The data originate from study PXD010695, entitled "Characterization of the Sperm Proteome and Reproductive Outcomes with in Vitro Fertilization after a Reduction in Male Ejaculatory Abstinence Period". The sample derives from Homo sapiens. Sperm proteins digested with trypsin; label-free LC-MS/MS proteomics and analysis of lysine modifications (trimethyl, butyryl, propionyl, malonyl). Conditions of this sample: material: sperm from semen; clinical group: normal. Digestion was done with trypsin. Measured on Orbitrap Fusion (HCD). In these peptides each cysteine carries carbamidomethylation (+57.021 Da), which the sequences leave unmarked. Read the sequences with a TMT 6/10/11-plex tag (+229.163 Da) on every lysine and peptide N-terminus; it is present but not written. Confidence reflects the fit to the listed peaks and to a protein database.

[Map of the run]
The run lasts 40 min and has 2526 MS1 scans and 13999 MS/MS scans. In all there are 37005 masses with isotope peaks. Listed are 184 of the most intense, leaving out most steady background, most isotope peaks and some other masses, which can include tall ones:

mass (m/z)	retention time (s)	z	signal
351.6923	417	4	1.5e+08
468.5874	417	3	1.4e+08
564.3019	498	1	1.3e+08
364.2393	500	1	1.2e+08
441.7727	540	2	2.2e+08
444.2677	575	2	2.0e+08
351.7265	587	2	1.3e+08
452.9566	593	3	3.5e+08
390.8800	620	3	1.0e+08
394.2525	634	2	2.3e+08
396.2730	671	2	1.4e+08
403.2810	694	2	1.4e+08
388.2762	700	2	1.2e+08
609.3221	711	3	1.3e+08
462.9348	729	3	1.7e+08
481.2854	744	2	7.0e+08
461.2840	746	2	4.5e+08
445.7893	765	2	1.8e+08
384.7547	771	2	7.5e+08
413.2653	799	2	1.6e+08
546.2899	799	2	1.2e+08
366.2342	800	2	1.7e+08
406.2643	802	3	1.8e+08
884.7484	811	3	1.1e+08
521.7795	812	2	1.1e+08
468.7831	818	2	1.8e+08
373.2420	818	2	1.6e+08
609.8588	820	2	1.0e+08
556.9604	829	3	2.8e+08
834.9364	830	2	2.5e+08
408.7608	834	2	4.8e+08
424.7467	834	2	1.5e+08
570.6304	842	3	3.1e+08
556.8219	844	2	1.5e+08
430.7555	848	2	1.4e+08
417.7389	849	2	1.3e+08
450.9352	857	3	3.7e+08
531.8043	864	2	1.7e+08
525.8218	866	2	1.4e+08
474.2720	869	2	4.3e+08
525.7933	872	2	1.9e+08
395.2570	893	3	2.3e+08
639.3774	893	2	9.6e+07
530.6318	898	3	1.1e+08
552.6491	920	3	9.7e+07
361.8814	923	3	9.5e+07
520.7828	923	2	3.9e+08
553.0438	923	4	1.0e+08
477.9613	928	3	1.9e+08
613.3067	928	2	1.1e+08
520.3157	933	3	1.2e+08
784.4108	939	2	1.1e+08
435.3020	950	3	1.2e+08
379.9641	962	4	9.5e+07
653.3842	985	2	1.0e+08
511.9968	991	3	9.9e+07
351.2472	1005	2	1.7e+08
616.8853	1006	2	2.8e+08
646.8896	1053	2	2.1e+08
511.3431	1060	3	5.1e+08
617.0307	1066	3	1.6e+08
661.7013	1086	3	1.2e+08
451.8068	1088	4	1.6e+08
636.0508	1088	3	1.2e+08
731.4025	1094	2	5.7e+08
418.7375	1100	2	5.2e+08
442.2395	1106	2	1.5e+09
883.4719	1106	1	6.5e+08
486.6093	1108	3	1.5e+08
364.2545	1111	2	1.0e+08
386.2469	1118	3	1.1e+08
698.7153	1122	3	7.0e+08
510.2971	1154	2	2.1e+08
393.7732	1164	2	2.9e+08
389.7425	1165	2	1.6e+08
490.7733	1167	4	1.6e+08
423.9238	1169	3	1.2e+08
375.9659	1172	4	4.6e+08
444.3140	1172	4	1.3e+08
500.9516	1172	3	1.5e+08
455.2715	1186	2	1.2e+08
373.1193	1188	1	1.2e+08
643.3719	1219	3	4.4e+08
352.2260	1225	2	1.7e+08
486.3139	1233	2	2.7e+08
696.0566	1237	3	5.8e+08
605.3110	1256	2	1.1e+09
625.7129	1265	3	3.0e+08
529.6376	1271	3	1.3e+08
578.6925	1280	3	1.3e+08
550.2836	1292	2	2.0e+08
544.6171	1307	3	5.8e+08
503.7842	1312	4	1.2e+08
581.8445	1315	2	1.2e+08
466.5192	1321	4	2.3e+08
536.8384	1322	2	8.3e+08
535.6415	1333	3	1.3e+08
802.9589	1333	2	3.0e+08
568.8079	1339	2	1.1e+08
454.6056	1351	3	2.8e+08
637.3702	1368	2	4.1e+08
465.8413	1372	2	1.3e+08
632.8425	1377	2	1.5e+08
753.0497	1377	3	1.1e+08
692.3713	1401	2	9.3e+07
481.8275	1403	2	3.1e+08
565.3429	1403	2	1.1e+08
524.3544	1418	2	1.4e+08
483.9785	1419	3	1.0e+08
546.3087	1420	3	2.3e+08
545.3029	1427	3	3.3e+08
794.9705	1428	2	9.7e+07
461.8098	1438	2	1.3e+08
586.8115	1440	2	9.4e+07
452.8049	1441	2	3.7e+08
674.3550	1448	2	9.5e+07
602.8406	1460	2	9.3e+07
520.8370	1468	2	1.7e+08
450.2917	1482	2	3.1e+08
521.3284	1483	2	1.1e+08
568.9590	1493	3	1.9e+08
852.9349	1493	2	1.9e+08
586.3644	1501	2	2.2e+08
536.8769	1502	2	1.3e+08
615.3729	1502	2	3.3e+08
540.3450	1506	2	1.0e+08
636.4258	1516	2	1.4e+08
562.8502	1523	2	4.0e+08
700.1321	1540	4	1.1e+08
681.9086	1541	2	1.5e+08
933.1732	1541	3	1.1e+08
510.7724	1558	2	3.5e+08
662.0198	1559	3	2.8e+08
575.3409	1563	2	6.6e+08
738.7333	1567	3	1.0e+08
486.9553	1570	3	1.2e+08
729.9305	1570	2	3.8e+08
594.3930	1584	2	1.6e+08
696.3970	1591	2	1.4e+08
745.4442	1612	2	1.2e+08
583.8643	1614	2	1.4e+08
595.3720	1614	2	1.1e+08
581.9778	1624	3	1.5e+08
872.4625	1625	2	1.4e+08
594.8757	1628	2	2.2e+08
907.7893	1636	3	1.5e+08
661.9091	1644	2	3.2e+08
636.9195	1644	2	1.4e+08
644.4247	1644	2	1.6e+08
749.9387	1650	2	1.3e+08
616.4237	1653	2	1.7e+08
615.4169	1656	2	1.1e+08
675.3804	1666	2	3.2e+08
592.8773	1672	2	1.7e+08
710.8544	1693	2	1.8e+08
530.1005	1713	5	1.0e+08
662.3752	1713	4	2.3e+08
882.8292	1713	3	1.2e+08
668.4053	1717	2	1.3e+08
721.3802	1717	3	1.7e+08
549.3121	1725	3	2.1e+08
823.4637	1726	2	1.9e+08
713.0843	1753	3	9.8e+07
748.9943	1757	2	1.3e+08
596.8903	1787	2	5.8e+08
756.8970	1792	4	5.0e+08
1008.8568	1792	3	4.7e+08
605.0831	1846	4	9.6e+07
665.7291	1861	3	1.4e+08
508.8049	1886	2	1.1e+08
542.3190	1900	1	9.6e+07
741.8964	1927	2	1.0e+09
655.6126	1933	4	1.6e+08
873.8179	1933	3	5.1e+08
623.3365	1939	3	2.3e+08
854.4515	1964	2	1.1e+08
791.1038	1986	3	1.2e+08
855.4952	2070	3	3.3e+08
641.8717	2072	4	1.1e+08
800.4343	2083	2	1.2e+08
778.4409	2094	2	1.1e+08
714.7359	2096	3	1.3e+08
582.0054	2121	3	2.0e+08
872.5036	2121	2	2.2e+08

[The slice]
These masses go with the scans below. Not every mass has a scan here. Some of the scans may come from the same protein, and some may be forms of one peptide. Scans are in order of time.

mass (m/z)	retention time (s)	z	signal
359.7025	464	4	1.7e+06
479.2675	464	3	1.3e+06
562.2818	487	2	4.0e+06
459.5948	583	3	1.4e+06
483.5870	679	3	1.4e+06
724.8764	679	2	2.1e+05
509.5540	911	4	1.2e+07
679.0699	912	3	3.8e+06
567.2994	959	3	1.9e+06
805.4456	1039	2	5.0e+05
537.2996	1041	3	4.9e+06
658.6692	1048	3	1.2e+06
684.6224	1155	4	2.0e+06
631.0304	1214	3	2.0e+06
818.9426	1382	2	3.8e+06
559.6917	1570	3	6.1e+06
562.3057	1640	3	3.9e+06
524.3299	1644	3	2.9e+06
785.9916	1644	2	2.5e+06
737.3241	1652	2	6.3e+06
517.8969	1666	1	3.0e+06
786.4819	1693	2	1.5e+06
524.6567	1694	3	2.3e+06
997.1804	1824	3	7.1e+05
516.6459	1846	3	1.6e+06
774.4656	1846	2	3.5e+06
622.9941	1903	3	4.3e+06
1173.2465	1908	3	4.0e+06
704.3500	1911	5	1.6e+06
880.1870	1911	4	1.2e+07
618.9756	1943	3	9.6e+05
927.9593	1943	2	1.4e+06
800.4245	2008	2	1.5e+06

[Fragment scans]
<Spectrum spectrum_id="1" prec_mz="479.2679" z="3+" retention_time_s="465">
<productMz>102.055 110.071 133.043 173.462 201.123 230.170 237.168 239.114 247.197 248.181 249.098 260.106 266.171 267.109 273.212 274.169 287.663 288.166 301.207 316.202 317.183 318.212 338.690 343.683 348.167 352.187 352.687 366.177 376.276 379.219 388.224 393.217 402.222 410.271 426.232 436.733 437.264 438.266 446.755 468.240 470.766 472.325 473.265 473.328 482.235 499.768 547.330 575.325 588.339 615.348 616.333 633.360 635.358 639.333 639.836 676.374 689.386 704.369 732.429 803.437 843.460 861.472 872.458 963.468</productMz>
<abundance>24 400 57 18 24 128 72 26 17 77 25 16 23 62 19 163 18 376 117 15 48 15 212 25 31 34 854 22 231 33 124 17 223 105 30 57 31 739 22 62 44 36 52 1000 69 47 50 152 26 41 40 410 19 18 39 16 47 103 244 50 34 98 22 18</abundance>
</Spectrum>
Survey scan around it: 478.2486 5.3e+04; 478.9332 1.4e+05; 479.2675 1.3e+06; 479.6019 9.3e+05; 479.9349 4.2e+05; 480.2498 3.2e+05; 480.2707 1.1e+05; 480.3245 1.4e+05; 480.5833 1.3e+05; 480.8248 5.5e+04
Ions assigned: 376.28 y1 | 473.33 y2 | 237.17 y2 2+ | 633.36 y3 | 317.18 y3 2+ | 732.43 y4 | 861.47 y5 | 499.77 y6 2+ | 301.21 b1 | 438.27 b2 | 575.33 b3 | 288.17 b3 2+ | 704.37 b4 | 352.69 b4 2+ | 803.44 b5 | 402.22 b5 2+ | 963.47 b6 | 482.24 b6 2+ | 615.35 y3-H2O | 616.33 y3-NH3 | 843.46 y5-H2O | 343.68 b4-H2O 2+ | 393.22 b5-H2O 2+ | 273.21 a1 | 410.27 a2 | 547.33 a3 | 676.37 a4 | 473.27 p-H2O 3+ | 239.11 int HE-CO | 249.10 int HE-H2O | 260.11 int VC | 267.11 int HE | 348.17 int HEV-H2O | 366.18 int HEV | 102.06 immonium E | 110.07 immonium H | 133.04 immonium C(cam) | 230.17 intact tag
Rank 1: AHHEVCPK
ID confidence: 0.99
From: TNF receptor-associated factor 2 (TRAF2, Q12933)

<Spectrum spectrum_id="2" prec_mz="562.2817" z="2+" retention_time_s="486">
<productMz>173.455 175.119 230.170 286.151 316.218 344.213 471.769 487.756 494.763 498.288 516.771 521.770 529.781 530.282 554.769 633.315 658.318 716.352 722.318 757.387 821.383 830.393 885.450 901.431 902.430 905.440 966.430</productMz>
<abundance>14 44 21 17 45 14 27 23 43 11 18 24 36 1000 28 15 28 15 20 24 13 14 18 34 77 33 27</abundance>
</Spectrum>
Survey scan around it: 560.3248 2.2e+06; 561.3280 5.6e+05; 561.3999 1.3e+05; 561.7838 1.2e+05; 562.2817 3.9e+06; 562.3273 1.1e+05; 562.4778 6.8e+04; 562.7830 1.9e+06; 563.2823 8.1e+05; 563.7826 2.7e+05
Ions assigned: 175.12 y1 | 633.32 y5 | 344.21 b1 | 722.32 b4 | 821.38 b5 | 286.15 y2-NH3 | 716.35 y6-CH4SO | 498.29 b3-CH4SO | 658.32 b4-CH4SO | 757.39 b5-CH4SO | 885.45 b6-CH4SO | 316.22 a1 | 530.28 p-CH4SO 2+ | 230.17 intact tag
Rank 1: NM(+15.99)ACVQR
ID confidence: 0.90
From: Transgelin-2 (TAGLN2, P37802)

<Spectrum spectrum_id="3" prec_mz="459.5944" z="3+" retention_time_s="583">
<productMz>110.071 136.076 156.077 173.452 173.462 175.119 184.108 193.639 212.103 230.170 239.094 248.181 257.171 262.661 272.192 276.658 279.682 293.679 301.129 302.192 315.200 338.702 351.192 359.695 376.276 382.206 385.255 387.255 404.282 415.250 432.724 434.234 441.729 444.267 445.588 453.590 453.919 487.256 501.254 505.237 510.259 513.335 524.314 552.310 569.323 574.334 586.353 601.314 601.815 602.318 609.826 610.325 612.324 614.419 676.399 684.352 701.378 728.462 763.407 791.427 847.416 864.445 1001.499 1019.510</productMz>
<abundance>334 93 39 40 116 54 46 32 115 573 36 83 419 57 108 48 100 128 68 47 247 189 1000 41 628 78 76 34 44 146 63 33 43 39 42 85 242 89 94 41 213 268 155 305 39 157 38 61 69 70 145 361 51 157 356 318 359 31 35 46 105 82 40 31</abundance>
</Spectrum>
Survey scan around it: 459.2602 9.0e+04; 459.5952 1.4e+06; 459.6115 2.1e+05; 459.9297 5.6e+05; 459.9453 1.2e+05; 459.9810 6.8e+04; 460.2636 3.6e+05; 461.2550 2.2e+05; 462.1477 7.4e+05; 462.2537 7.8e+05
Ions assigned: 376.28 y1 | 513.34 y2 | 257.17 y2 2+ | 676.40 y3 | 338.70 y3 2+ | 791.43 y4 | 193.64 b1 2+ | 586.35 b3 | 293.68 b3 2+ | 701.38 b4 | 351.19 b4 2+ | 864.45 b5 | 432.72 b5 2+ | 1001.50 b6 | 501.25 b6 2+ | 487.26 y6-H2O 2+ | 569.32 b3-NH3 | 684.35 b4-NH3 | 847.42 b5-NH3 | 453.59 p-H2O 3+ | 453.92 p-NH3 3+ | 301.13 int YH | 110.07 immonium H | 136.08 immonium Y | 230.17 intact tag
Rank 1: RAEDYHK
ID confidence: 0.98
From: Nuclear pore complex-interacting protein family member B6 (NPIPB6, E9PJ23) (or a close relative)

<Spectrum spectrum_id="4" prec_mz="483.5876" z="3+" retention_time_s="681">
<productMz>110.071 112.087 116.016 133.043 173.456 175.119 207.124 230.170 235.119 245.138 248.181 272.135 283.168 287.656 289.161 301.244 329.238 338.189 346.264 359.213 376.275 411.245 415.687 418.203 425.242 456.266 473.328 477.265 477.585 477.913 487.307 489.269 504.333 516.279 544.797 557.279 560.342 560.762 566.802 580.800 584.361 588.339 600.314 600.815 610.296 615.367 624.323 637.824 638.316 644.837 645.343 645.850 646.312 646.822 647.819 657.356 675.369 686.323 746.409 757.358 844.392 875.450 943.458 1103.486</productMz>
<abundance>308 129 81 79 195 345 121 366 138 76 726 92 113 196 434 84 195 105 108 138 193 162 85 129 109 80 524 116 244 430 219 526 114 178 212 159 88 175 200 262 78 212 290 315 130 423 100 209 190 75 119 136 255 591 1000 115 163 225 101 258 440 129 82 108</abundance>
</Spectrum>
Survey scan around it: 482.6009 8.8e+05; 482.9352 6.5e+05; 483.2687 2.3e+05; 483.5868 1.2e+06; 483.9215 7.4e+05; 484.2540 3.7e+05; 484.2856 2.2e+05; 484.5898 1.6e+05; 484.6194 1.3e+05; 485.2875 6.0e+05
Ions assigned: 175.12 y1 | 289.16 y2 | 418.20 y3 | 287.66 y4 2+ | 560.76 y9 2+ | 329.24 b1 | 489.27 b2 | 588.34 b3 | 675.37 b4 | 746.41 b5 | 875.45 b6 | 516.28 b7 2+ | 580.80 b8 2+ | 637.82 b9 2+ | 272.14 y2-NH3 | 557.28 y4-NH3 | 686.32 y5-NH3 | 757.36 y6-NH3 | 844.39 y7-NH3 | 943.46 y8-NH3 | 1103.49 y9-NH3 | 657.36 b4-H2O | 301.24 a1 | 560.34 a3 | 477.59 p-H2O 3+ | 477.91 p-NH3 3+ | 112.09 immonium R-NH3 | 133.04 immonium C(cam) | 230.17 intact tag
Rank 1: VCVSAERENR
ID confidence: 0.99
From: Outer dense fiber protein 1 (ODF1, Q14990)

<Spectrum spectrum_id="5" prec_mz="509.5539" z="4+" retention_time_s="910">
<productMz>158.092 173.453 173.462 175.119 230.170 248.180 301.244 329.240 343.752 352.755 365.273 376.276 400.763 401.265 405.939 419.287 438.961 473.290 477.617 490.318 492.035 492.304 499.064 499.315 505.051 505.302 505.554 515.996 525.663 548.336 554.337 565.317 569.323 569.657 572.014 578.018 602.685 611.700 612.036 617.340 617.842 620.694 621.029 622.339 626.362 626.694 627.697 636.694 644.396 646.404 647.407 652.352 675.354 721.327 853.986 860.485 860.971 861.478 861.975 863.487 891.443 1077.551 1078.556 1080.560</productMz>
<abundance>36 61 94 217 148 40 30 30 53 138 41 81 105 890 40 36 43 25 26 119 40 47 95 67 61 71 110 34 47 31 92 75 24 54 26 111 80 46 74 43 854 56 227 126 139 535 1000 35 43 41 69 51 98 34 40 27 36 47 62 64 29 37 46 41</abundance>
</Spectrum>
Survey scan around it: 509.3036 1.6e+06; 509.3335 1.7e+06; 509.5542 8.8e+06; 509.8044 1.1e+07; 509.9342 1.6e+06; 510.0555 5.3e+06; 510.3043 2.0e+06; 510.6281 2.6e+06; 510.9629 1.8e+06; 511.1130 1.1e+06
Ions assigned: 175.12 y1 | 721.33 y6 | 617.84 y9 2+ | 675.35 y10 2+ | 853.99 y11 2+ | 569.66 y11 3+ | 329.24 b1 | 343.75 b2 2+ | 401.27 b3 2+ | 405.94 b5 3+ | 438.96 b6 3+ | 492.30 b7 3+ | 554.34 b9 3+ | 578.02 b10 3+ | 621.03 b11 3+ | 158.09 y1-NH3 | 301.24 a1 | 505.05 p-H2O 4+ | 505.30 p-NH3 4+ | 473.29 int KD | 230.17 intact tag | 505.55 p-NH3 4+ isotope
Rank 1: VKDGKVCVSAER
ID confidence: 0.99
From: Outer dense fiber protein 1 (ODF1, Q14990)

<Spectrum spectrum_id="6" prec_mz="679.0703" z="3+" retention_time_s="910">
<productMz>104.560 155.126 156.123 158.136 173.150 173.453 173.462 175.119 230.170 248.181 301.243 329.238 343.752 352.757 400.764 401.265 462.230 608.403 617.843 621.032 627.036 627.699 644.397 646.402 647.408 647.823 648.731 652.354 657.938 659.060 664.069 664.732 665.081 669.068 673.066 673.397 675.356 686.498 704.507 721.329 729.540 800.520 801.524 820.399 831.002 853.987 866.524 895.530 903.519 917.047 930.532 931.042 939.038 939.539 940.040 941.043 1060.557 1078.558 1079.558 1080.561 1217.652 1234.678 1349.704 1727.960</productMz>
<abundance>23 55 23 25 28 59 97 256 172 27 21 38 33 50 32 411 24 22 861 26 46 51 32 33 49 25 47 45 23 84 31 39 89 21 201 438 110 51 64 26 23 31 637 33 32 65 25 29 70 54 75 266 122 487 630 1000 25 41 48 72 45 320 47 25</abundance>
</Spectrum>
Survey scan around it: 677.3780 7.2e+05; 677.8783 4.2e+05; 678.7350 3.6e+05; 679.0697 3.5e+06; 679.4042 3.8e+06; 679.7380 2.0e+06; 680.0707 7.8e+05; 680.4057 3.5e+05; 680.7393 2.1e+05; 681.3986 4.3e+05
The same neutral mass as scan 5, in a different charge state and at about the same time. Recurring here: that scan's b1, b2 2+, b3 2+, y1, y6, y9 2+, y10 2+ and y11 2+.
Ions assigned: 175.12 y1 | 462.23 y4 | 721.33 y6 | 820.40 y7 | 1234.68 y9 | 617.84 y9 2+ | 1349.70 y10 | 675.36 y10 2+ | 853.99 y11 2+ | 329.24 b1 | 686.50 b2 | 343.75 b2 2+ | 801.52 b3 | 401.27 b3 2+ | 608.40 b5 2+ | 657.94 b6 2+ | 831.00 b9 2+ | 866.52 b10 2+ | 931.04 b11 2+ | 1217.65 y9-NH3 | 301.24 a1 | 673.07 p-H2O 3+ | 673.40 p-NH3 3+ | 230.17 intact tag
Rank 1: VKDGKVCVSAER
ID confidence: 0.99
From: Outer dense fiber protein 1 (ODF1, Q14990)

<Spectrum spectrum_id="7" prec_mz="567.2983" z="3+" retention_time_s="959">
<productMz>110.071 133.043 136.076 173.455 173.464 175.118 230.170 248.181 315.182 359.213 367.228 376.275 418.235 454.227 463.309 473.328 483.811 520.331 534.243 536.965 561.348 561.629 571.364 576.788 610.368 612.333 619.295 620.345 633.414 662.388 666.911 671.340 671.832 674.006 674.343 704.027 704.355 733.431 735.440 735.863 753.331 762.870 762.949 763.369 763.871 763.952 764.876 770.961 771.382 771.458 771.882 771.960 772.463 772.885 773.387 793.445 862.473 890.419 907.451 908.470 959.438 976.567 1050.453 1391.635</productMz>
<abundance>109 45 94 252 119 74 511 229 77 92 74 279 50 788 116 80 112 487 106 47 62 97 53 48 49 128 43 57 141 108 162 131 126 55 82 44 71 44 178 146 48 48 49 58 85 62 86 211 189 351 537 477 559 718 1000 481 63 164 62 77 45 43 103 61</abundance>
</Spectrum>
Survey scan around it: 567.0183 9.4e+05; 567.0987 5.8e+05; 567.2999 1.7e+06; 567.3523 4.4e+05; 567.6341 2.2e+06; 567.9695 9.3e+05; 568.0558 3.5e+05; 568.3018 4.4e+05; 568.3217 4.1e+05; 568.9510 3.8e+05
Ions assigned: 376.28 y1 | 463.31 y2 | 520.33 y3 | 633.41 y4 | 793.45 y5 | 908.47 y6 | 671.34 y9 2+ | 359.21 b1 | 315.18 b3 2+ | 907.45 b5 | 454.23 b5 2+ | 534.24 b6 2+ | 619.30 b8 2+ | 612.33 b3-NH3 | 890.42 b5-NH3 | 1050.45 b6-NH3 | 561.63 p-NH3 3+ | 133.04 immonium C(cam) | 136.08 immonium Y | 230.17 intact tag
Rank 1: ENRYDCLGSK
ID confidence: 0.99
From: Outer dense fiber protein 1 (ODF1, Q14990)

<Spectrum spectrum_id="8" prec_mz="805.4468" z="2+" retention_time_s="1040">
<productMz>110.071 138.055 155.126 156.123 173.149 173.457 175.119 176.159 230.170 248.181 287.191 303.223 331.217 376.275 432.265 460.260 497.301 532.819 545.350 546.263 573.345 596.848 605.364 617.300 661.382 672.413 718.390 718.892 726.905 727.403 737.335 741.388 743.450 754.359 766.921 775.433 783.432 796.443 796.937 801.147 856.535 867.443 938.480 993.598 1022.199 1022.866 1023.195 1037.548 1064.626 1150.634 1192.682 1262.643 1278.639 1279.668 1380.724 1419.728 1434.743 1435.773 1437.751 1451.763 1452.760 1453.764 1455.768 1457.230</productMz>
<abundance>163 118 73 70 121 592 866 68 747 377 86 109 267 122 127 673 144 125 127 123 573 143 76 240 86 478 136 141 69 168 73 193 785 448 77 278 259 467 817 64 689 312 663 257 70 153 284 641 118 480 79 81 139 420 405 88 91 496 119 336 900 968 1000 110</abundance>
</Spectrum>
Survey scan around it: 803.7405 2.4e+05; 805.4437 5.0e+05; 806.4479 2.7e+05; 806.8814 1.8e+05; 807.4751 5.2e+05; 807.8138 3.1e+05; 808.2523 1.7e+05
Ions assigned: 175.12 y1 | 546.26 y4 | 617.30 y5 | 754.36 y6 | 867.44 y7 | 938.48 y8 | 1037.55 y9 | 1150.63 y10 | 1279.67 y11 | 331.22 b1 | 460.26 b2 | 573.35 b3 | 672.41 b4 | 743.45 b5 | 856.54 b6 | 993.60 b7 | 497.30 b7 2+ | 1064.63 b8 | 532.82 b8 2+ | 1192.68 b9 | 596.85 b9 2+ | 1435.77 b11 | 718.39 b11 2+ | 737.34 y6-NH3 | 1262.64 y11-NH3 | 303.22 a1 | 432.27 a2 | 545.35 a3 | 796.44 p-H2O 2+ | 796.94 p-NH3 2+ | 110.07 immonium H | 230.17 intact tag | 718.89 b11 2+ isotope
Rank 1: TEIVALHAQQDR
ID confidence: 0.99
From: Mitochondrial calcium uniporter regulator 1 (MCUR1, Q96AQ8)

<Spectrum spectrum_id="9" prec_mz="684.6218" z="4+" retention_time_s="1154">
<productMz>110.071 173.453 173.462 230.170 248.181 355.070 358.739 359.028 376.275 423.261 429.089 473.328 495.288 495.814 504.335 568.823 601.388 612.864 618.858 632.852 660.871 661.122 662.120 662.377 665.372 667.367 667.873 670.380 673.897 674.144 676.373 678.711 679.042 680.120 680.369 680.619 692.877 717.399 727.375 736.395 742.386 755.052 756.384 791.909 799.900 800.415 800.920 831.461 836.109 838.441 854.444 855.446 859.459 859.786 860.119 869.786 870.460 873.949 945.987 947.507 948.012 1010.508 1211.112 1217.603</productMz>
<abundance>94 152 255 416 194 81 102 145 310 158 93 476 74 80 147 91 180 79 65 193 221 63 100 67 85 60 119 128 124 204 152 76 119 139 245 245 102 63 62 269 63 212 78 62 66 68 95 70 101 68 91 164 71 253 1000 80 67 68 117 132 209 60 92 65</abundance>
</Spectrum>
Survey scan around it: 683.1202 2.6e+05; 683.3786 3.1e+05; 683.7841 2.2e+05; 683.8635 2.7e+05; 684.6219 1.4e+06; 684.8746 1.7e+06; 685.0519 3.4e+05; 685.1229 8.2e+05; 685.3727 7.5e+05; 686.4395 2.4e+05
Ions assigned: 376.28 y1 | 473.33 y2 | 495.81 y4 2+ | 612.86 y6 2+ | 692.88 y7 2+ | 736.40 y8 2+ | 800.42 y9 2+ | 873.95 y10 2+ | 945.99 y12 2+ | 1010.51 y13 2+ | 358.74 b2 2+ | 423.26 b3 2+ | 495.29 b5 2+ | 568.82 b6 2+ | 632.85 b7 2+ | 676.37 b8 2+ | 756.38 b9 2+ | 799.90 b10 2+ | 755.05 b13 3+ | 791.91 y9-NH3 2+ | 667.37 b8-H2O 2+ | 680.12 p-H2O 4+ | 680.37 p-NH3 4+ | 230.17 intact tag | 680.62 p-NH3 4+ isotope | 800.92 y9 2+ isotope
Rank 1: KEEGSFQSCSFCKPK
ID confidence: 0.99
From: Gremlin-1 (GREM1, O60565)

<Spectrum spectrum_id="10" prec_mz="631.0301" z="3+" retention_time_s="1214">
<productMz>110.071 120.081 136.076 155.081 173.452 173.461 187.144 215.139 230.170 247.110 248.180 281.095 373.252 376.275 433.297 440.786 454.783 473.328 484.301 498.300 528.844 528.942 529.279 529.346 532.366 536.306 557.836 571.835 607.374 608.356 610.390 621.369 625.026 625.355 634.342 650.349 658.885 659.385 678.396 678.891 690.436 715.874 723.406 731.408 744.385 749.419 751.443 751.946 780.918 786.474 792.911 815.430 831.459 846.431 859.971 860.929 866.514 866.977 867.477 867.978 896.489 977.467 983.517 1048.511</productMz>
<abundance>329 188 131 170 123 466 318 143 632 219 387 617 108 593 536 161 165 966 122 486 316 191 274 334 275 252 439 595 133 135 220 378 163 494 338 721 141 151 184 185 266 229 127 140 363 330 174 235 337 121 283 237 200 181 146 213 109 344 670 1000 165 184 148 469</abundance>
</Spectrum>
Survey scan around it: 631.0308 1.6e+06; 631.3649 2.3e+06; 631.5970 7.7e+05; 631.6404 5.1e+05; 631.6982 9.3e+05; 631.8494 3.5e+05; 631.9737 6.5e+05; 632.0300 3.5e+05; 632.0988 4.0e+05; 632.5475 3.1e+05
Ions assigned: 376.28 y1 | 536.31 y2 | 650.35 y3 | 749.42 y4 | 896.49 y5 | 983.52 y6 | 373.25 b3 2+ | 454.78 b4 2+ | 498.30 b5 2+ | 571.84 b6 2+ | 621.37 b7 2+ | 678.40 b8 2+ | 731.41 y4-H2O | 625.03 p-H2O 3+ | 625.36 p-NH3 3+ | 120.08 immonium F | 136.08 immonium Y | 230.17 intact tag
Rank 1: KTGYSFVNCK
ID confidence: 0.99
From: Elongation factor Ts, mitochondrial (TSFM, P43897)

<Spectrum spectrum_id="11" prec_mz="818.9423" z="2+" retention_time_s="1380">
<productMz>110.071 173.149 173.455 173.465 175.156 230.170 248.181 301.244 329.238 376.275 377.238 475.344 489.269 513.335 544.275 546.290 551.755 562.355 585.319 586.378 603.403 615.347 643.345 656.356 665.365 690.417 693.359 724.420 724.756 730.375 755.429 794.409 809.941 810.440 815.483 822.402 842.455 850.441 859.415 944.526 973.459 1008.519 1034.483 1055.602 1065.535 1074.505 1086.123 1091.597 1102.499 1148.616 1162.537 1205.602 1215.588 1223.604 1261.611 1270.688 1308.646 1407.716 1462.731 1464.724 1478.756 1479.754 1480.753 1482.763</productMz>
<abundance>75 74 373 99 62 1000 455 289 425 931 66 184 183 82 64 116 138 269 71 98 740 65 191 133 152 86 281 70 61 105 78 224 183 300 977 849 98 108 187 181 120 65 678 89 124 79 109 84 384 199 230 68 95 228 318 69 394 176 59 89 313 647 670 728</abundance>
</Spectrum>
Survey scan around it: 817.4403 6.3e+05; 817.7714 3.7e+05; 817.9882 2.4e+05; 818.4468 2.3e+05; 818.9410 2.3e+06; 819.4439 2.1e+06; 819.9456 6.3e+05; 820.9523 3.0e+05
Ions assigned: 376.28 y1 | 475.34 y2 | 603.40 y3 | 815.48 y5 | 944.53 y6 | 1091.60 y7 | 1148.62 y8 | 1308.65 y9 | 329.24 b1 | 489.27 b2 | 546.29 b3 | 693.36 b4 | 822.40 b5 | 1034.48 b7 | 1162.54 b8 | 1261.61 b9 | 586.38 y3-NH3 | 301.24 a1 | 665.37 a4 | 794.41 a5 | 809.94 p-H2O 2+ | 230.17 intact tag | 810.44 p-H2O 2+ isotope
Rank 1: VCGFEPDQVK
ID confidence: 0.99
From: Outer dense fiber protein 1 (ODF1, Q14990)

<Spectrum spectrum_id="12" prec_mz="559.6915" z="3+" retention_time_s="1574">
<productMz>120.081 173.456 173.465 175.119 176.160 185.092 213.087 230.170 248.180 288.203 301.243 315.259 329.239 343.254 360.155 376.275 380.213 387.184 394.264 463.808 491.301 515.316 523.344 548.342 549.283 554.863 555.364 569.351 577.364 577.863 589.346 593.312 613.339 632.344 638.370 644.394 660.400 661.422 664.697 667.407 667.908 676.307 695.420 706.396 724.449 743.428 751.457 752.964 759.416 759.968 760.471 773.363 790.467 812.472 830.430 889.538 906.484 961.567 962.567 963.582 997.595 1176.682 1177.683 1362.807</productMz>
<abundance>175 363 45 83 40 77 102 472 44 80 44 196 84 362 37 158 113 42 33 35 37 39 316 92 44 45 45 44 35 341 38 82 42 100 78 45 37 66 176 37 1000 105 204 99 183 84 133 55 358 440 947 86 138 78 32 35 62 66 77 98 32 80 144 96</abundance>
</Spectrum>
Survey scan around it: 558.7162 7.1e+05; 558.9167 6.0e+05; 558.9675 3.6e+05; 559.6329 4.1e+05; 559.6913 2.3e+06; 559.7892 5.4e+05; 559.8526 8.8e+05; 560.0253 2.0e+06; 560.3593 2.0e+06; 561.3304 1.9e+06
Ions assigned: 376.28 y1 | 523.34 y2 | 638.37 y3 | 751.46 y4 | 554.86 y5 2+ | 667.91 y7 2+ | 343.25 b1 | 569.35 b3 | 463.81 b4 2+ | 577.86 b6 2+ | 315.26 a1 | 812.47 int PEKLD | 120.08 immonium F | 230.17 intact tag | 555.36 y5 2+ isotope
Rank 1: LPEKLDFK
ID confidence: 0.99
From: Quinone oxidoreductase (CRYZ, Q08257)

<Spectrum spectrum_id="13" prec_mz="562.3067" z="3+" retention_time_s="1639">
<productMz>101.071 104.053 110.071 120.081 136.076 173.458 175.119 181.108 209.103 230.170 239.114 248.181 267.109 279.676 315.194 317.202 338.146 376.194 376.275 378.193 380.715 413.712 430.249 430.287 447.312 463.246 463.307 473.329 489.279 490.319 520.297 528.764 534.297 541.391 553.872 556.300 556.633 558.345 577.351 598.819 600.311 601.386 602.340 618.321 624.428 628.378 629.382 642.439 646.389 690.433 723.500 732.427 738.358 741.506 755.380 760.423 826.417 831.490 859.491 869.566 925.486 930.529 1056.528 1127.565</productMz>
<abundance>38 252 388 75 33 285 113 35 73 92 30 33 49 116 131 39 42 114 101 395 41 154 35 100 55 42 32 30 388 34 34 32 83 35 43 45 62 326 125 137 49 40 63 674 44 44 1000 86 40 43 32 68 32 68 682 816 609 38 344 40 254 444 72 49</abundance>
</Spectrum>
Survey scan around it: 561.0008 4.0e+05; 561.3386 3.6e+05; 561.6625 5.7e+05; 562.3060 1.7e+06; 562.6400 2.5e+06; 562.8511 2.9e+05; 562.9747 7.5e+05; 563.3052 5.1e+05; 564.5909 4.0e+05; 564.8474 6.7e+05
Ions assigned: 175.12 y1 | 376.19 y3 | 489.28 y4 | 618.32 y5 | 755.38 y6 | 378.19 y6 2+ | 826.42 y7 | 413.71 y7 2+ | 925.49 y8 | 463.25 y8 2+ | 1056.53 y9 | 528.76 y9 2+ | 1127.57 y10 | 317.20 b1 | 430.29 b2 | 558.35 b3 | 629.38 b4 | 760.42 b5 | 859.49 b6 | 930.53 b7 | 534.30 b8 2+ | 598.82 b9 2+ | 600.31 y5-H2O | 738.36 y6-NH3 | 601.39 a4 | 732.43 a5 | 556.30 p-H2O 3+ | 556.63 p-NH3 3+ | 181.11 int AH-CO | 209.10 int AH | 239.11 int HE-CO | 267.11 int HE | 338.15 int AHE | 101.07 immonium Q | 104.05 immonium M | 110.07 immonium H | 230.17 intact tag
Rank 1: SLQAMVAHELSNR
ID confidence: 0.99
From: Ceramide-1-phosphate transfer protein (CPTP, Q5TA50)

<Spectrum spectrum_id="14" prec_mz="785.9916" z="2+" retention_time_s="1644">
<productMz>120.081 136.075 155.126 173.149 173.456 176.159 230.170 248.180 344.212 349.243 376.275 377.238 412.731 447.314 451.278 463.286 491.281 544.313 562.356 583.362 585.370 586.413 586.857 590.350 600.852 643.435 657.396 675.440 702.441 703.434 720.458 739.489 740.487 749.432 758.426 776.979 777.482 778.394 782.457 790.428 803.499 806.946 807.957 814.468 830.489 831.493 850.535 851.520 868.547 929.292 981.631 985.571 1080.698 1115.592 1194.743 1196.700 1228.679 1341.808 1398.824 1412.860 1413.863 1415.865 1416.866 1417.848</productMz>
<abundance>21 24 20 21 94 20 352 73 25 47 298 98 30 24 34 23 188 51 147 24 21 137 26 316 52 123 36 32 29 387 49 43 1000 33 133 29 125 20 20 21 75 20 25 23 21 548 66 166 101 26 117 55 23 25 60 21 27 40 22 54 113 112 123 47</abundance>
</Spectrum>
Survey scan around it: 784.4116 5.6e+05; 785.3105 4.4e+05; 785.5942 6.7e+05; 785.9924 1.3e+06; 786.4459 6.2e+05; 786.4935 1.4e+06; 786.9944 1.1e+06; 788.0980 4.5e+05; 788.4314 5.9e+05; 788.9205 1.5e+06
Ions assigned: 376.28 y1 | 586.41 y3 | 643.44 y4 | 740.49 y5 | 868.55 y6 | 981.63 y7 | 1080.70 y8 | 1194.74 y9 | 377.24 b1 | 491.28 b2 | 590.35 b3 | 703.43 b4 | 831.49 b5 | 985.57 b7 | 851.52 y6-NH3 | 814.47 b5-NH3 | 349.24 a1 | 463.29 a2 | 562.36 a3 | 675.44 a4 | 803.50 a5 | 776.98 p-H2O 2+ | 777.48 p-NH3 2+ | 120.08 immonium F | 230.17 intact tag
Rank 1: FNVIQPGPIK
ID confidence: 0.99
From: 2,4-dienoyl-CoA reductase [(3E)-enoyl-CoA-producing], mitochondrial (DECR1, Q16698)

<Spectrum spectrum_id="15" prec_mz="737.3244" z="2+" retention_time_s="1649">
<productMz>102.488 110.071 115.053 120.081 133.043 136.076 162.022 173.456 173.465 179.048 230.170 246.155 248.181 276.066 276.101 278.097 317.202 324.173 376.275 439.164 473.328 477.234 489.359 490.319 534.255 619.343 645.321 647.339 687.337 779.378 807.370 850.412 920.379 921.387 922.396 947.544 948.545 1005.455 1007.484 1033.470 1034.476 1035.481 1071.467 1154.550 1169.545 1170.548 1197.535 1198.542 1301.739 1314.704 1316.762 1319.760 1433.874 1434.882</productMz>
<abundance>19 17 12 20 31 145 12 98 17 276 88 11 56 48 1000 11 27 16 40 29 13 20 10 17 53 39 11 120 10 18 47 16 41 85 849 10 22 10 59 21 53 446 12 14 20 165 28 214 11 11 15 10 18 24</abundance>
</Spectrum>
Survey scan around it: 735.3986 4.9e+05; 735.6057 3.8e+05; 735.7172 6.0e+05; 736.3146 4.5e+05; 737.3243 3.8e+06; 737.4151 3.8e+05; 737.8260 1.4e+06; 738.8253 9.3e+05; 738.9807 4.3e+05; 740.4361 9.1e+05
Ions assigned: 179.05 y1 | 276.10 y2 | 439.16 y3 | 317.20 b1 | 477.23 b2 | 534.26 b3 | 647.34 b4 | 807.37 b5 | 922.40 b6 | 1035.48 b7 | 1198.54 b8 | 619.34 a4 | 779.38 a5 | 1007.48 a7 | 1170.55 a8 | 276.07 int CD | 133.04 immonium C(cam) | 136.08 immonium Y | 230.17 intact tag
Rank 1: SCGLCDLYPC
ID confidence: 0.99
From: Outer dense fiber protein 1 (ODF1, Q14990)

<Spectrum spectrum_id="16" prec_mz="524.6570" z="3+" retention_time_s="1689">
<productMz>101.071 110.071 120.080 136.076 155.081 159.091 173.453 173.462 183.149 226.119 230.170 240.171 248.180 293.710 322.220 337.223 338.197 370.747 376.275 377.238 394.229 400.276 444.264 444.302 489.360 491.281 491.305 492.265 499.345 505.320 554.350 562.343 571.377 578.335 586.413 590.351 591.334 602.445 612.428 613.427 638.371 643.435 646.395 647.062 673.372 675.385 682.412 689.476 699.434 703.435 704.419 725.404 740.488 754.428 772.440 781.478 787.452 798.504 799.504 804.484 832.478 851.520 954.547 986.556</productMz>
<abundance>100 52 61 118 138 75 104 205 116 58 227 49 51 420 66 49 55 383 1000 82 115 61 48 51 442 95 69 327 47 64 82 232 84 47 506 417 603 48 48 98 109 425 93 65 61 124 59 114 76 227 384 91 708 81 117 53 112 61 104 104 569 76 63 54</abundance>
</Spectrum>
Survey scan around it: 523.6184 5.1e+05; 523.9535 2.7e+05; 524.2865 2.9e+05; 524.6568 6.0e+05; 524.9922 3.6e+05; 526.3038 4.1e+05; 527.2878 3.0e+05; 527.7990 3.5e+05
Against scan 14, the neutral mass is about 0.98 Da heavier. The peaks in common include that scan's b1, y1, y3, y4 and y5. Shifted by that mass: scan 14's b2 to 492.27, b3 to 591.33, b4 to 704.42, b5 to 832.48, b7 to 986.56.
Ions assigned: 376.28 y1 | 489.36 y2 | 586.41 y3 | 293.71 y3 2+ | 643.44 y4 | 322.22 y4 2+ | 740.49 y5 | 370.75 y5 2+ | 377.24 b1 | 492.27 b2 | 591.33 b3 | 704.42 b4 | 832.48 b5 | 986.56 b7 | 851.52 y6-NH3 | 804.48 a5 | 155.08 int PG | 226.12 int QP | 101.07 immonium Q | 120.08 immonium F | 230.17 intact tag
Rank 1: FN(+0.98)VIQPGPIK
ID confidence: 0.98
From: 2,4-dienoyl-CoA reductase [(3E)-enoyl-CoA-producing], mitochondrial (DECR1, Q16698)

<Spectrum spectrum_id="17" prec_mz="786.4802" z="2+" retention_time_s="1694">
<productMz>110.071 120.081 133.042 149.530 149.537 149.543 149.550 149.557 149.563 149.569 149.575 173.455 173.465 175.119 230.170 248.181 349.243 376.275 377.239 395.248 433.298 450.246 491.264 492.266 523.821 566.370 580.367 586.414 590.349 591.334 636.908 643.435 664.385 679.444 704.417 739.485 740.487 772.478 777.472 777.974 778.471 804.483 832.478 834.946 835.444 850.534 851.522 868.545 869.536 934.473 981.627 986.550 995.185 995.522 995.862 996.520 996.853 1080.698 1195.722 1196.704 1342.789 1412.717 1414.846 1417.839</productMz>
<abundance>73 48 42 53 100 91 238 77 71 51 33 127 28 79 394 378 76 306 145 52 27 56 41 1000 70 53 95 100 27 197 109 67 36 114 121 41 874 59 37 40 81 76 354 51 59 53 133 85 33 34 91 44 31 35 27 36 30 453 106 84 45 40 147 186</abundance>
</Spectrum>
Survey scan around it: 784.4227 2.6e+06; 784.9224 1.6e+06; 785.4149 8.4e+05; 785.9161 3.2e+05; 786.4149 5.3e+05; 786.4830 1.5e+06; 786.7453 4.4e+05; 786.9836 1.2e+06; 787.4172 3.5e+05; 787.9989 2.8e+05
The same neutral mass as scan 16, in a different charge state and at about the same time. Recurring here: that scan's b3, b4, b5, b7, y1, y3, y4 and y5.
Ions assigned: 376.28 y1 | 586.41 y3 | 643.44 y4 | 740.49 y5 | 868.55 y6 | 981.63 y7 | 1080.70 y8 | 1195.72 y9 | 377.24 b1 | 492.27 b2 | 591.33 b3 | 704.42 b4 | 832.48 b5 | 986.55 b7 | 851.52 y6-NH3 | 349.24 a1 | 804.48 a5 | 777.47 p-H2O 2+ | 777.97 p-NH3 2+ | 120.08 immonium F | 230.17 intact tag
Rank 1: FN(+0.98)VIQPGPIK
ID confidence: 0.99
From: 2,4-dienoyl-CoA reductase [(3E)-enoyl-CoA-producing], mitochondrial (DECR1, Q16698)

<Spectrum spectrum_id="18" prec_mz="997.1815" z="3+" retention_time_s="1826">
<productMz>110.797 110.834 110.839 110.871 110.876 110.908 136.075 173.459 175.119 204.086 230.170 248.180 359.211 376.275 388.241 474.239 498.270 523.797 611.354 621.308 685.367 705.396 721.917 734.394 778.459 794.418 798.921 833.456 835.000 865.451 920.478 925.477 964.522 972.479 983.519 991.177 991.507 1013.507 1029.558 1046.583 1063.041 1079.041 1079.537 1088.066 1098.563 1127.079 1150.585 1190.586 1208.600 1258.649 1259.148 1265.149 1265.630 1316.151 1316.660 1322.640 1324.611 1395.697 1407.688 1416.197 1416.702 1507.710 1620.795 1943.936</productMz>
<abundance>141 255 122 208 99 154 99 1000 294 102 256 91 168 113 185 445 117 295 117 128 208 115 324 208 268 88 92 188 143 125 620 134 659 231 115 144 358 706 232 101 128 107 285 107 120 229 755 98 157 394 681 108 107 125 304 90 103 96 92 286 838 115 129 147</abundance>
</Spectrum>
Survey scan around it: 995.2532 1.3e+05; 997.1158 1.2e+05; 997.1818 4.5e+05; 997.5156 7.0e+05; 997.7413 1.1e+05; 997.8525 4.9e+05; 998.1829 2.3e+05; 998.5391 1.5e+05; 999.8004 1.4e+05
Ions assigned: 175.12 y1 | 794.42 y7 | 865.45 y8 | 964.52 y9 | 1079.54 y10 | 1150.59 y11 | 1265.63 y12 | 1322.64 y13 | 1507.71 y15 | 1620.80 y16 | 1943.94 y19 | 972.48 y19 2+ | 1079.04 y21 2+ | 1258.65 y24 2+ | 1316.15 y25 2+ | 359.21 b1 | 474.24 b2 | 621.31 b3 | 734.39 b4 | 833.46 b5 | 1046.58 b7 | 523.80 b7 2+ | 685.37 b10 2+ | 920.48 b15 2+ | 1013.51 b17 2+ | 1063.04 b18 2+ | 1098.56 b19 2+ | 1127.08 b20 2+ | 1208.60 b21 2+ | 1265.15 b22 2+ | 1029.56 b7-NH3 | 991.18 p-H2O 3+ | 991.51 p-NH3 3+ | 136.08 immonium Y | 230.17 intact tag | 1259.15 y24 2+ isotope | 1316.66 y25 2+ isotope
Rank 1: EDFLVGRPPELGQGDADVAGYLQSAR
ID confidence: 0.99
From: L-fucose kinase (FCSK, Q8N0W3)

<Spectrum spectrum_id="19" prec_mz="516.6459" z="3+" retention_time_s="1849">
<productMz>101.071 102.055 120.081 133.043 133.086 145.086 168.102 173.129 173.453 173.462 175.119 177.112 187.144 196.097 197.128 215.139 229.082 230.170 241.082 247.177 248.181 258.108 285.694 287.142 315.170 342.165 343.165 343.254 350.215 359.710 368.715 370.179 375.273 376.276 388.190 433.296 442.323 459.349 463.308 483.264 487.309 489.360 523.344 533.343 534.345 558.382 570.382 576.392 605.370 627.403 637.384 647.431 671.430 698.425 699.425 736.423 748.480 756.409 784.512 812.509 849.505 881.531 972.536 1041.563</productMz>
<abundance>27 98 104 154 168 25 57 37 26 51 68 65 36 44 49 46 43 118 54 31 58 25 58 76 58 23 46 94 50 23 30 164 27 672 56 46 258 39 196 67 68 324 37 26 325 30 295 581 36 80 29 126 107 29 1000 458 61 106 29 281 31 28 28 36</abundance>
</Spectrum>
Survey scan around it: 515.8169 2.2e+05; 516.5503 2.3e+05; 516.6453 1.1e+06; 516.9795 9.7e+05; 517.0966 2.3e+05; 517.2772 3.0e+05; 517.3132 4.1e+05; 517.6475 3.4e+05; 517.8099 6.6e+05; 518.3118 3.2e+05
Ions assigned: 376.28 y1 | 489.36 y2 | 576.39 y3 | 736.42 y4 | 368.72 y4 2+ | 849.51 y5 | 343.25 b1 | 442.32 b2 | 570.38 b3 | 699.43 b4 | 812.51 b5 | 972.54 b6 | 558.38 y3-H2O | 359.71 y4-H2O 2+ | 1041.56 b7-H2O | 671.43 a4 | 784.51 a5 | 258.11 int QE | 101.07 immonium Q | 102.06 immonium E | 133.04 immonium C(cam) | 230.17 intact tag
Rank 1: LVQELCSLK
ID confidence: 0.99
From: Prion-like protein doppel (PRND, Q9UKY0)

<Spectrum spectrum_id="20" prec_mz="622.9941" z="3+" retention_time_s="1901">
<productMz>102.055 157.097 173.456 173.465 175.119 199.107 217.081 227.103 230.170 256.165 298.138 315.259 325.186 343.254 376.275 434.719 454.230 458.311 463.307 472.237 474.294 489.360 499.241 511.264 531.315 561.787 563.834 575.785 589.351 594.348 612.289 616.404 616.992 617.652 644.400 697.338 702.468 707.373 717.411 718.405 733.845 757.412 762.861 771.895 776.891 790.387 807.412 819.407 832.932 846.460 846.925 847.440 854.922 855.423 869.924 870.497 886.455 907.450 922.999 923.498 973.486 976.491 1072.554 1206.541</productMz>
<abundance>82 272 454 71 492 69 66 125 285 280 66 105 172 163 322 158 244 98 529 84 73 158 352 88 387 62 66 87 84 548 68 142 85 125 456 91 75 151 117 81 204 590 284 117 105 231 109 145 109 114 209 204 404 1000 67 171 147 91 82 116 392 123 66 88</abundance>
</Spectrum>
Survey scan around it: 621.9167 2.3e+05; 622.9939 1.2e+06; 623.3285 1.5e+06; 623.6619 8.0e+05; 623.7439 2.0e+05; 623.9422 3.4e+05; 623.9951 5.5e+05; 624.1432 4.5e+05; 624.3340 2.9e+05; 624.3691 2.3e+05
Ions assigned: -
Rank 1: no peptide assigned

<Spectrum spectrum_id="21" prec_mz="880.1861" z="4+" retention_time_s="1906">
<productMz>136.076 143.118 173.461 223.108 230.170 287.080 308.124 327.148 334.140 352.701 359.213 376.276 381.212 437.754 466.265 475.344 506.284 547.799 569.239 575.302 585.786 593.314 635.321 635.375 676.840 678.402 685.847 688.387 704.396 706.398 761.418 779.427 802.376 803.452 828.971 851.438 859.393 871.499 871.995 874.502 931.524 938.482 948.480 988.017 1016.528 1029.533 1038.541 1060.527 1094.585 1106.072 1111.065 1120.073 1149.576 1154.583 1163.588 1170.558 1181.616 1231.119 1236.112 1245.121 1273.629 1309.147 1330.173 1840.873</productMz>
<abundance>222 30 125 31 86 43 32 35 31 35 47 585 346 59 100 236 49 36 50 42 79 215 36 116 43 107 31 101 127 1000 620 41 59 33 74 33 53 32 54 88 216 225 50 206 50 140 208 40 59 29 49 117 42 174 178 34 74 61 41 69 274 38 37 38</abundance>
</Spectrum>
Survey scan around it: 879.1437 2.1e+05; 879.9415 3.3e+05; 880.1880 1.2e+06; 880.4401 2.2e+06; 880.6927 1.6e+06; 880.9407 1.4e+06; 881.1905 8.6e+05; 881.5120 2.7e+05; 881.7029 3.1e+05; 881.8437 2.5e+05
Ions assigned: 376.28 y1 | 475.34 y2 | 635.38 y3 | 802.38 y4 | 859.39 y5 | 359.21 b1 | 506.28 b2 | 593.31 b3 | 706.40 b4 | 803.45 b5 | 1060.53 b7 | 938.48 b12 2+ | 988.02 b13 2+ | 1038.54 b14 2+ | 1120.07 b15 2+ | 1163.59 b16 2+ | 1245.12 b17 2+ | 1273.63 b18 2+ | 1330.17 b19 2+ | 704.40 y4-H3PO4 | 352.70 y4-H3PO4 2+ | 761.42 y5-H3PO4 | 381.21 y5-H3PO4 2+ | 874.50 y6-H3PO4 | 437.75 y6-H3PO4 2+ | 931.52 y7-H3PO4 | 466.27 y7-H3PO4 2+ | 1094.59 y8-H3PO4 | 547.80 y8-H3PO4 2+ | 1181.62 y9-H3PO4 | 1309.15 y19-H3PO4 2+ | 575.30 b3-H2O | 688.39 b4-H2O | 1029.53 b14-H2O 2+ | 1111.07 b15-H2O 2+ | 1154.58 b16-H2O 2+ | 1236.11 b17-H2O 2+ | 678.40 a4 | 308.12 int SYG | 569.24 int PPCVD | 136.08 immonium Y | 230.17 intact tag
Rank 1: EFSLPPCVDEKDVTYSYGLGS(+79.97)CVK
ID confidence: 0.99
From: Outer dense fiber protein 1 (ODF1, Q14990)

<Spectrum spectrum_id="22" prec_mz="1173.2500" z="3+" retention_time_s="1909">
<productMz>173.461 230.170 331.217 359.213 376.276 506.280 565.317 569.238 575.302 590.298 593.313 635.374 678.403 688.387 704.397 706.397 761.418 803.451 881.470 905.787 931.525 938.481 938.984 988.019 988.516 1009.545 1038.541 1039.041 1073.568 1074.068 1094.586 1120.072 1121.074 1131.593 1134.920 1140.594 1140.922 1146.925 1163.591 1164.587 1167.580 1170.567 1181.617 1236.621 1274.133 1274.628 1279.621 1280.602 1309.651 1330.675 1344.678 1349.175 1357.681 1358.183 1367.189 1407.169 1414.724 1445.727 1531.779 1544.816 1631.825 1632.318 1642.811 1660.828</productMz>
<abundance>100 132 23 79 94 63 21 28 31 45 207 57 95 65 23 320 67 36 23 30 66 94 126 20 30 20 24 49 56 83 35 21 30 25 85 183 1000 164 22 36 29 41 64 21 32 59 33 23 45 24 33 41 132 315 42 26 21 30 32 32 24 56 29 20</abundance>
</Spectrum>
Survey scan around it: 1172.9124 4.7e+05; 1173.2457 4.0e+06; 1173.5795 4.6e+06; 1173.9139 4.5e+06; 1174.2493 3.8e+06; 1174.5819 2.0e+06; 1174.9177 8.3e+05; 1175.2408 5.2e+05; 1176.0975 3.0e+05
Same neutral mass as scan 21, in a different charge state and at about the same time. The peaks in common include that scan's b5, b12 2+, b13 2+, b14 2+, b15 2+, b16 2+, y1 and y3.
Ions assigned: 376.28 y1 | 635.37 y3 | 359.21 b1 | 506.28 b2 | 593.31 b3 | 706.40 b4 | 803.45 b5 | 1274.63 b9 | 938.48 b12 2+ | 988.02 b13 2+ | 1038.54 b14 2+ | 1120.07 b15 2+ | 1163.59 b16 2+ | 704.40 y4-H3PO4 | 761.42 y5-H3PO4 | 931.53 y7-H3PO4 | 1094.59 y8-H3PO4 | 1181.62 y9-H3PO4 | 1344.68 y10-H3PO4 | 1445.73 y11-H3PO4 | 1073.57 y15-H3PO4 2+ | 1357.68 y20-H3PO4 2+ | 575.30 b3-H2O | 688.39 b4-H2O | 331.22 a1 | 565.32 a3 | 678.40 a4 | 1140.59 p-H3PO4 3+ | 1167.58 p-NH3 3+ | 569.24 int PPCVD | 230.17 intact tag | 938.98 b12 2+ isotope | 988.52 b13 2+ isotope | 1039.04 b14 2+ isotope | 1074.07 y15-H3PO4 2+ isotope | 1358.18 y20-H3PO4 2+ isotope
Rank 1: EFSLPPCVDEKDVTYSYGLGS(+79.97)CVK
ID confidence: 0.98
From: Outer dense fiber protein 1 (ODF1, Q14990)

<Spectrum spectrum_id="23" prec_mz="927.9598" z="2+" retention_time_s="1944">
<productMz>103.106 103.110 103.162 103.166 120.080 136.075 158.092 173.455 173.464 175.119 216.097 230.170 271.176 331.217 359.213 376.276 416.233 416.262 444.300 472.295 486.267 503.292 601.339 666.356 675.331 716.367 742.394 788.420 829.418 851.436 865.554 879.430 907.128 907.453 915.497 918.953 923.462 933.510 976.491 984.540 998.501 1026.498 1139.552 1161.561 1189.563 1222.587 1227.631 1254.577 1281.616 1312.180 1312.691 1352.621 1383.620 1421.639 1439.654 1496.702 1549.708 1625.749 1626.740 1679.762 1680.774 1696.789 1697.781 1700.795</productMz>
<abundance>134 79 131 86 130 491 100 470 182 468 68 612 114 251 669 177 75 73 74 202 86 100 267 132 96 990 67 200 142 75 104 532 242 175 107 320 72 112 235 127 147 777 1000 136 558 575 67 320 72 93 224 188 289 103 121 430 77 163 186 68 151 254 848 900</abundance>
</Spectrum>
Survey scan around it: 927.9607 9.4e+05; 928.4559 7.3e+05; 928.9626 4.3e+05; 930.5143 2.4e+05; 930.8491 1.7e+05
Ions assigned: 175.12 y1 | 416.26 y3 | 503.29 y4 | 666.36 y5 | 829.42 y6 | 976.49 y7 | 1139.55 y8 | 1254.58 y9 | 1383.62 y10 | 1496.70 y11 | 359.21 b1 | 472.30 b2 | 601.34 b3 | 716.37 b4 | 879.43 b5 | 1026.50 b6 | 1189.56 b7 | 1352.62 b8 | 1439.65 b9 | 158.09 y1-NH3 | 271.18 y2-NH3 | 486.27 y4-NH3 | 1421.64 b9-H2O | 1549.71 b10-H2O | 331.22 a1 | 444.30 a2 | 851.44 a5 | 998.50 a6 | 1161.56 a7 | 918.95 p-H2O 2+ | 216.10 int SQ | 120.08 immonium F | 136.08 immonium Y | 230.17 intact tag
Rank 1: ELEDYFYYSQLR
ID confidence: 0.99
From: Cilia- and flagella-associated protein 251 (CFAP251, Q8TBY9)

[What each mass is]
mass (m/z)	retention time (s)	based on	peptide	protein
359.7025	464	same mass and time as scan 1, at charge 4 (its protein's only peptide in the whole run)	AHHEVCPK	TRAF2 (rests on one peptide)
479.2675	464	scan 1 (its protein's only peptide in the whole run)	AHHEVCPK	TRAF2 (rests on one peptide)
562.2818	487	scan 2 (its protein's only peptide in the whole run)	NM(+15.99)ACVQR	TAGLN2 (rests on one peptide)
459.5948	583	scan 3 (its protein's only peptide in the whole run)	RAEDYHK	NPIPB6 (or a close relative) (rests on one peptide)
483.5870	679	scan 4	VCVSAERENR	ODF1
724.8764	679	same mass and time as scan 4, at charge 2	VCVSAERENR	ODF1
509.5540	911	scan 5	VKDGKVCVSAER	ODF1
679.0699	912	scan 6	VKDGKVCVSAER	ODF1
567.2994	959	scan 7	ENRYDCLGSK	ODF1
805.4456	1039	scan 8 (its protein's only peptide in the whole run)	TEIVALHAQQDR	MCUR1 (rests on one peptide)
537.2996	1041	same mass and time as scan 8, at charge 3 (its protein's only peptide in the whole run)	TEIVALHAQQDR	MCUR1 (rests on one peptide)
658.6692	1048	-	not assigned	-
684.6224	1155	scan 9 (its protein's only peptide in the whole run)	KEEGSFQSCSFCKPK	GREM1 (rests on one peptide)
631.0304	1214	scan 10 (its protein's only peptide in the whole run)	KTGYSFVNCK	TSFM (rests on one peptide)
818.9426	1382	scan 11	VCGFEPDQVK	ODF1
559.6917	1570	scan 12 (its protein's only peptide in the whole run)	LPEKLDFK	CRYZ (rests on one peptide)
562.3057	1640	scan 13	SLQAMVAHELSNR	CPTP
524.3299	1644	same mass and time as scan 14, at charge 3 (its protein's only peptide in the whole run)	FNVIQPGPIK	DECR1 (rests on one peptide)
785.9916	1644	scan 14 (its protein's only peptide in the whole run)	FNVIQPGPIK	DECR1 (rests on one peptide)
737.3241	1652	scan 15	SCGLCDLYPC	ODF1
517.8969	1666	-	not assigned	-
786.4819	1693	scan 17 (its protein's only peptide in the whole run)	FN(+0.98)VIQPGPIK	DECR1 (rests on one peptide)
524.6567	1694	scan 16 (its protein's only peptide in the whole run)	FN(+0.98)VIQPGPIK	DECR1 (rests on one peptide)
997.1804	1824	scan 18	EDFLVGRPPELGQGDADVAGYLQSAR	FCSK
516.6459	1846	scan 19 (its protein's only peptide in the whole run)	LVQELCSLK	PRND (rests on one peptide)
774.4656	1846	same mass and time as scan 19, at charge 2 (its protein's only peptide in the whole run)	LVQELCSLK	PRND (rests on one peptide)
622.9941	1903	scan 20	not assigned	-
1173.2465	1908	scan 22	EFSLPPCVDEKDVTYSYGLGS(+79.97)CVK	ODF1
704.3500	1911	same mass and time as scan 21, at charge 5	EFSLPPCVDEKDVTYSYGLGS(+79.97)CVK	ODF1
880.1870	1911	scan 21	EFSLPPCVDEKDVTYSYGLGS(+79.97)CVK	ODF1
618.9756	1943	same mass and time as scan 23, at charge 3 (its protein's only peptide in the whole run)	ELEDYFYYSQLR	CFAP251 (rests on one peptide)
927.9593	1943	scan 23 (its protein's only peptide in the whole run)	ELEDYFYYSQLR	CFAP251 (rests on one peptide)
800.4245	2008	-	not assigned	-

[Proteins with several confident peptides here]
- Scans 4, 5, 6, 7, 11, 15, 21 and 22: 6 peptides of Outer dense fiber protein 1 (ODF1, Q14990). These scans cover residues 64-73, 131-140, 143-164 and 174-197 of its 250 residues.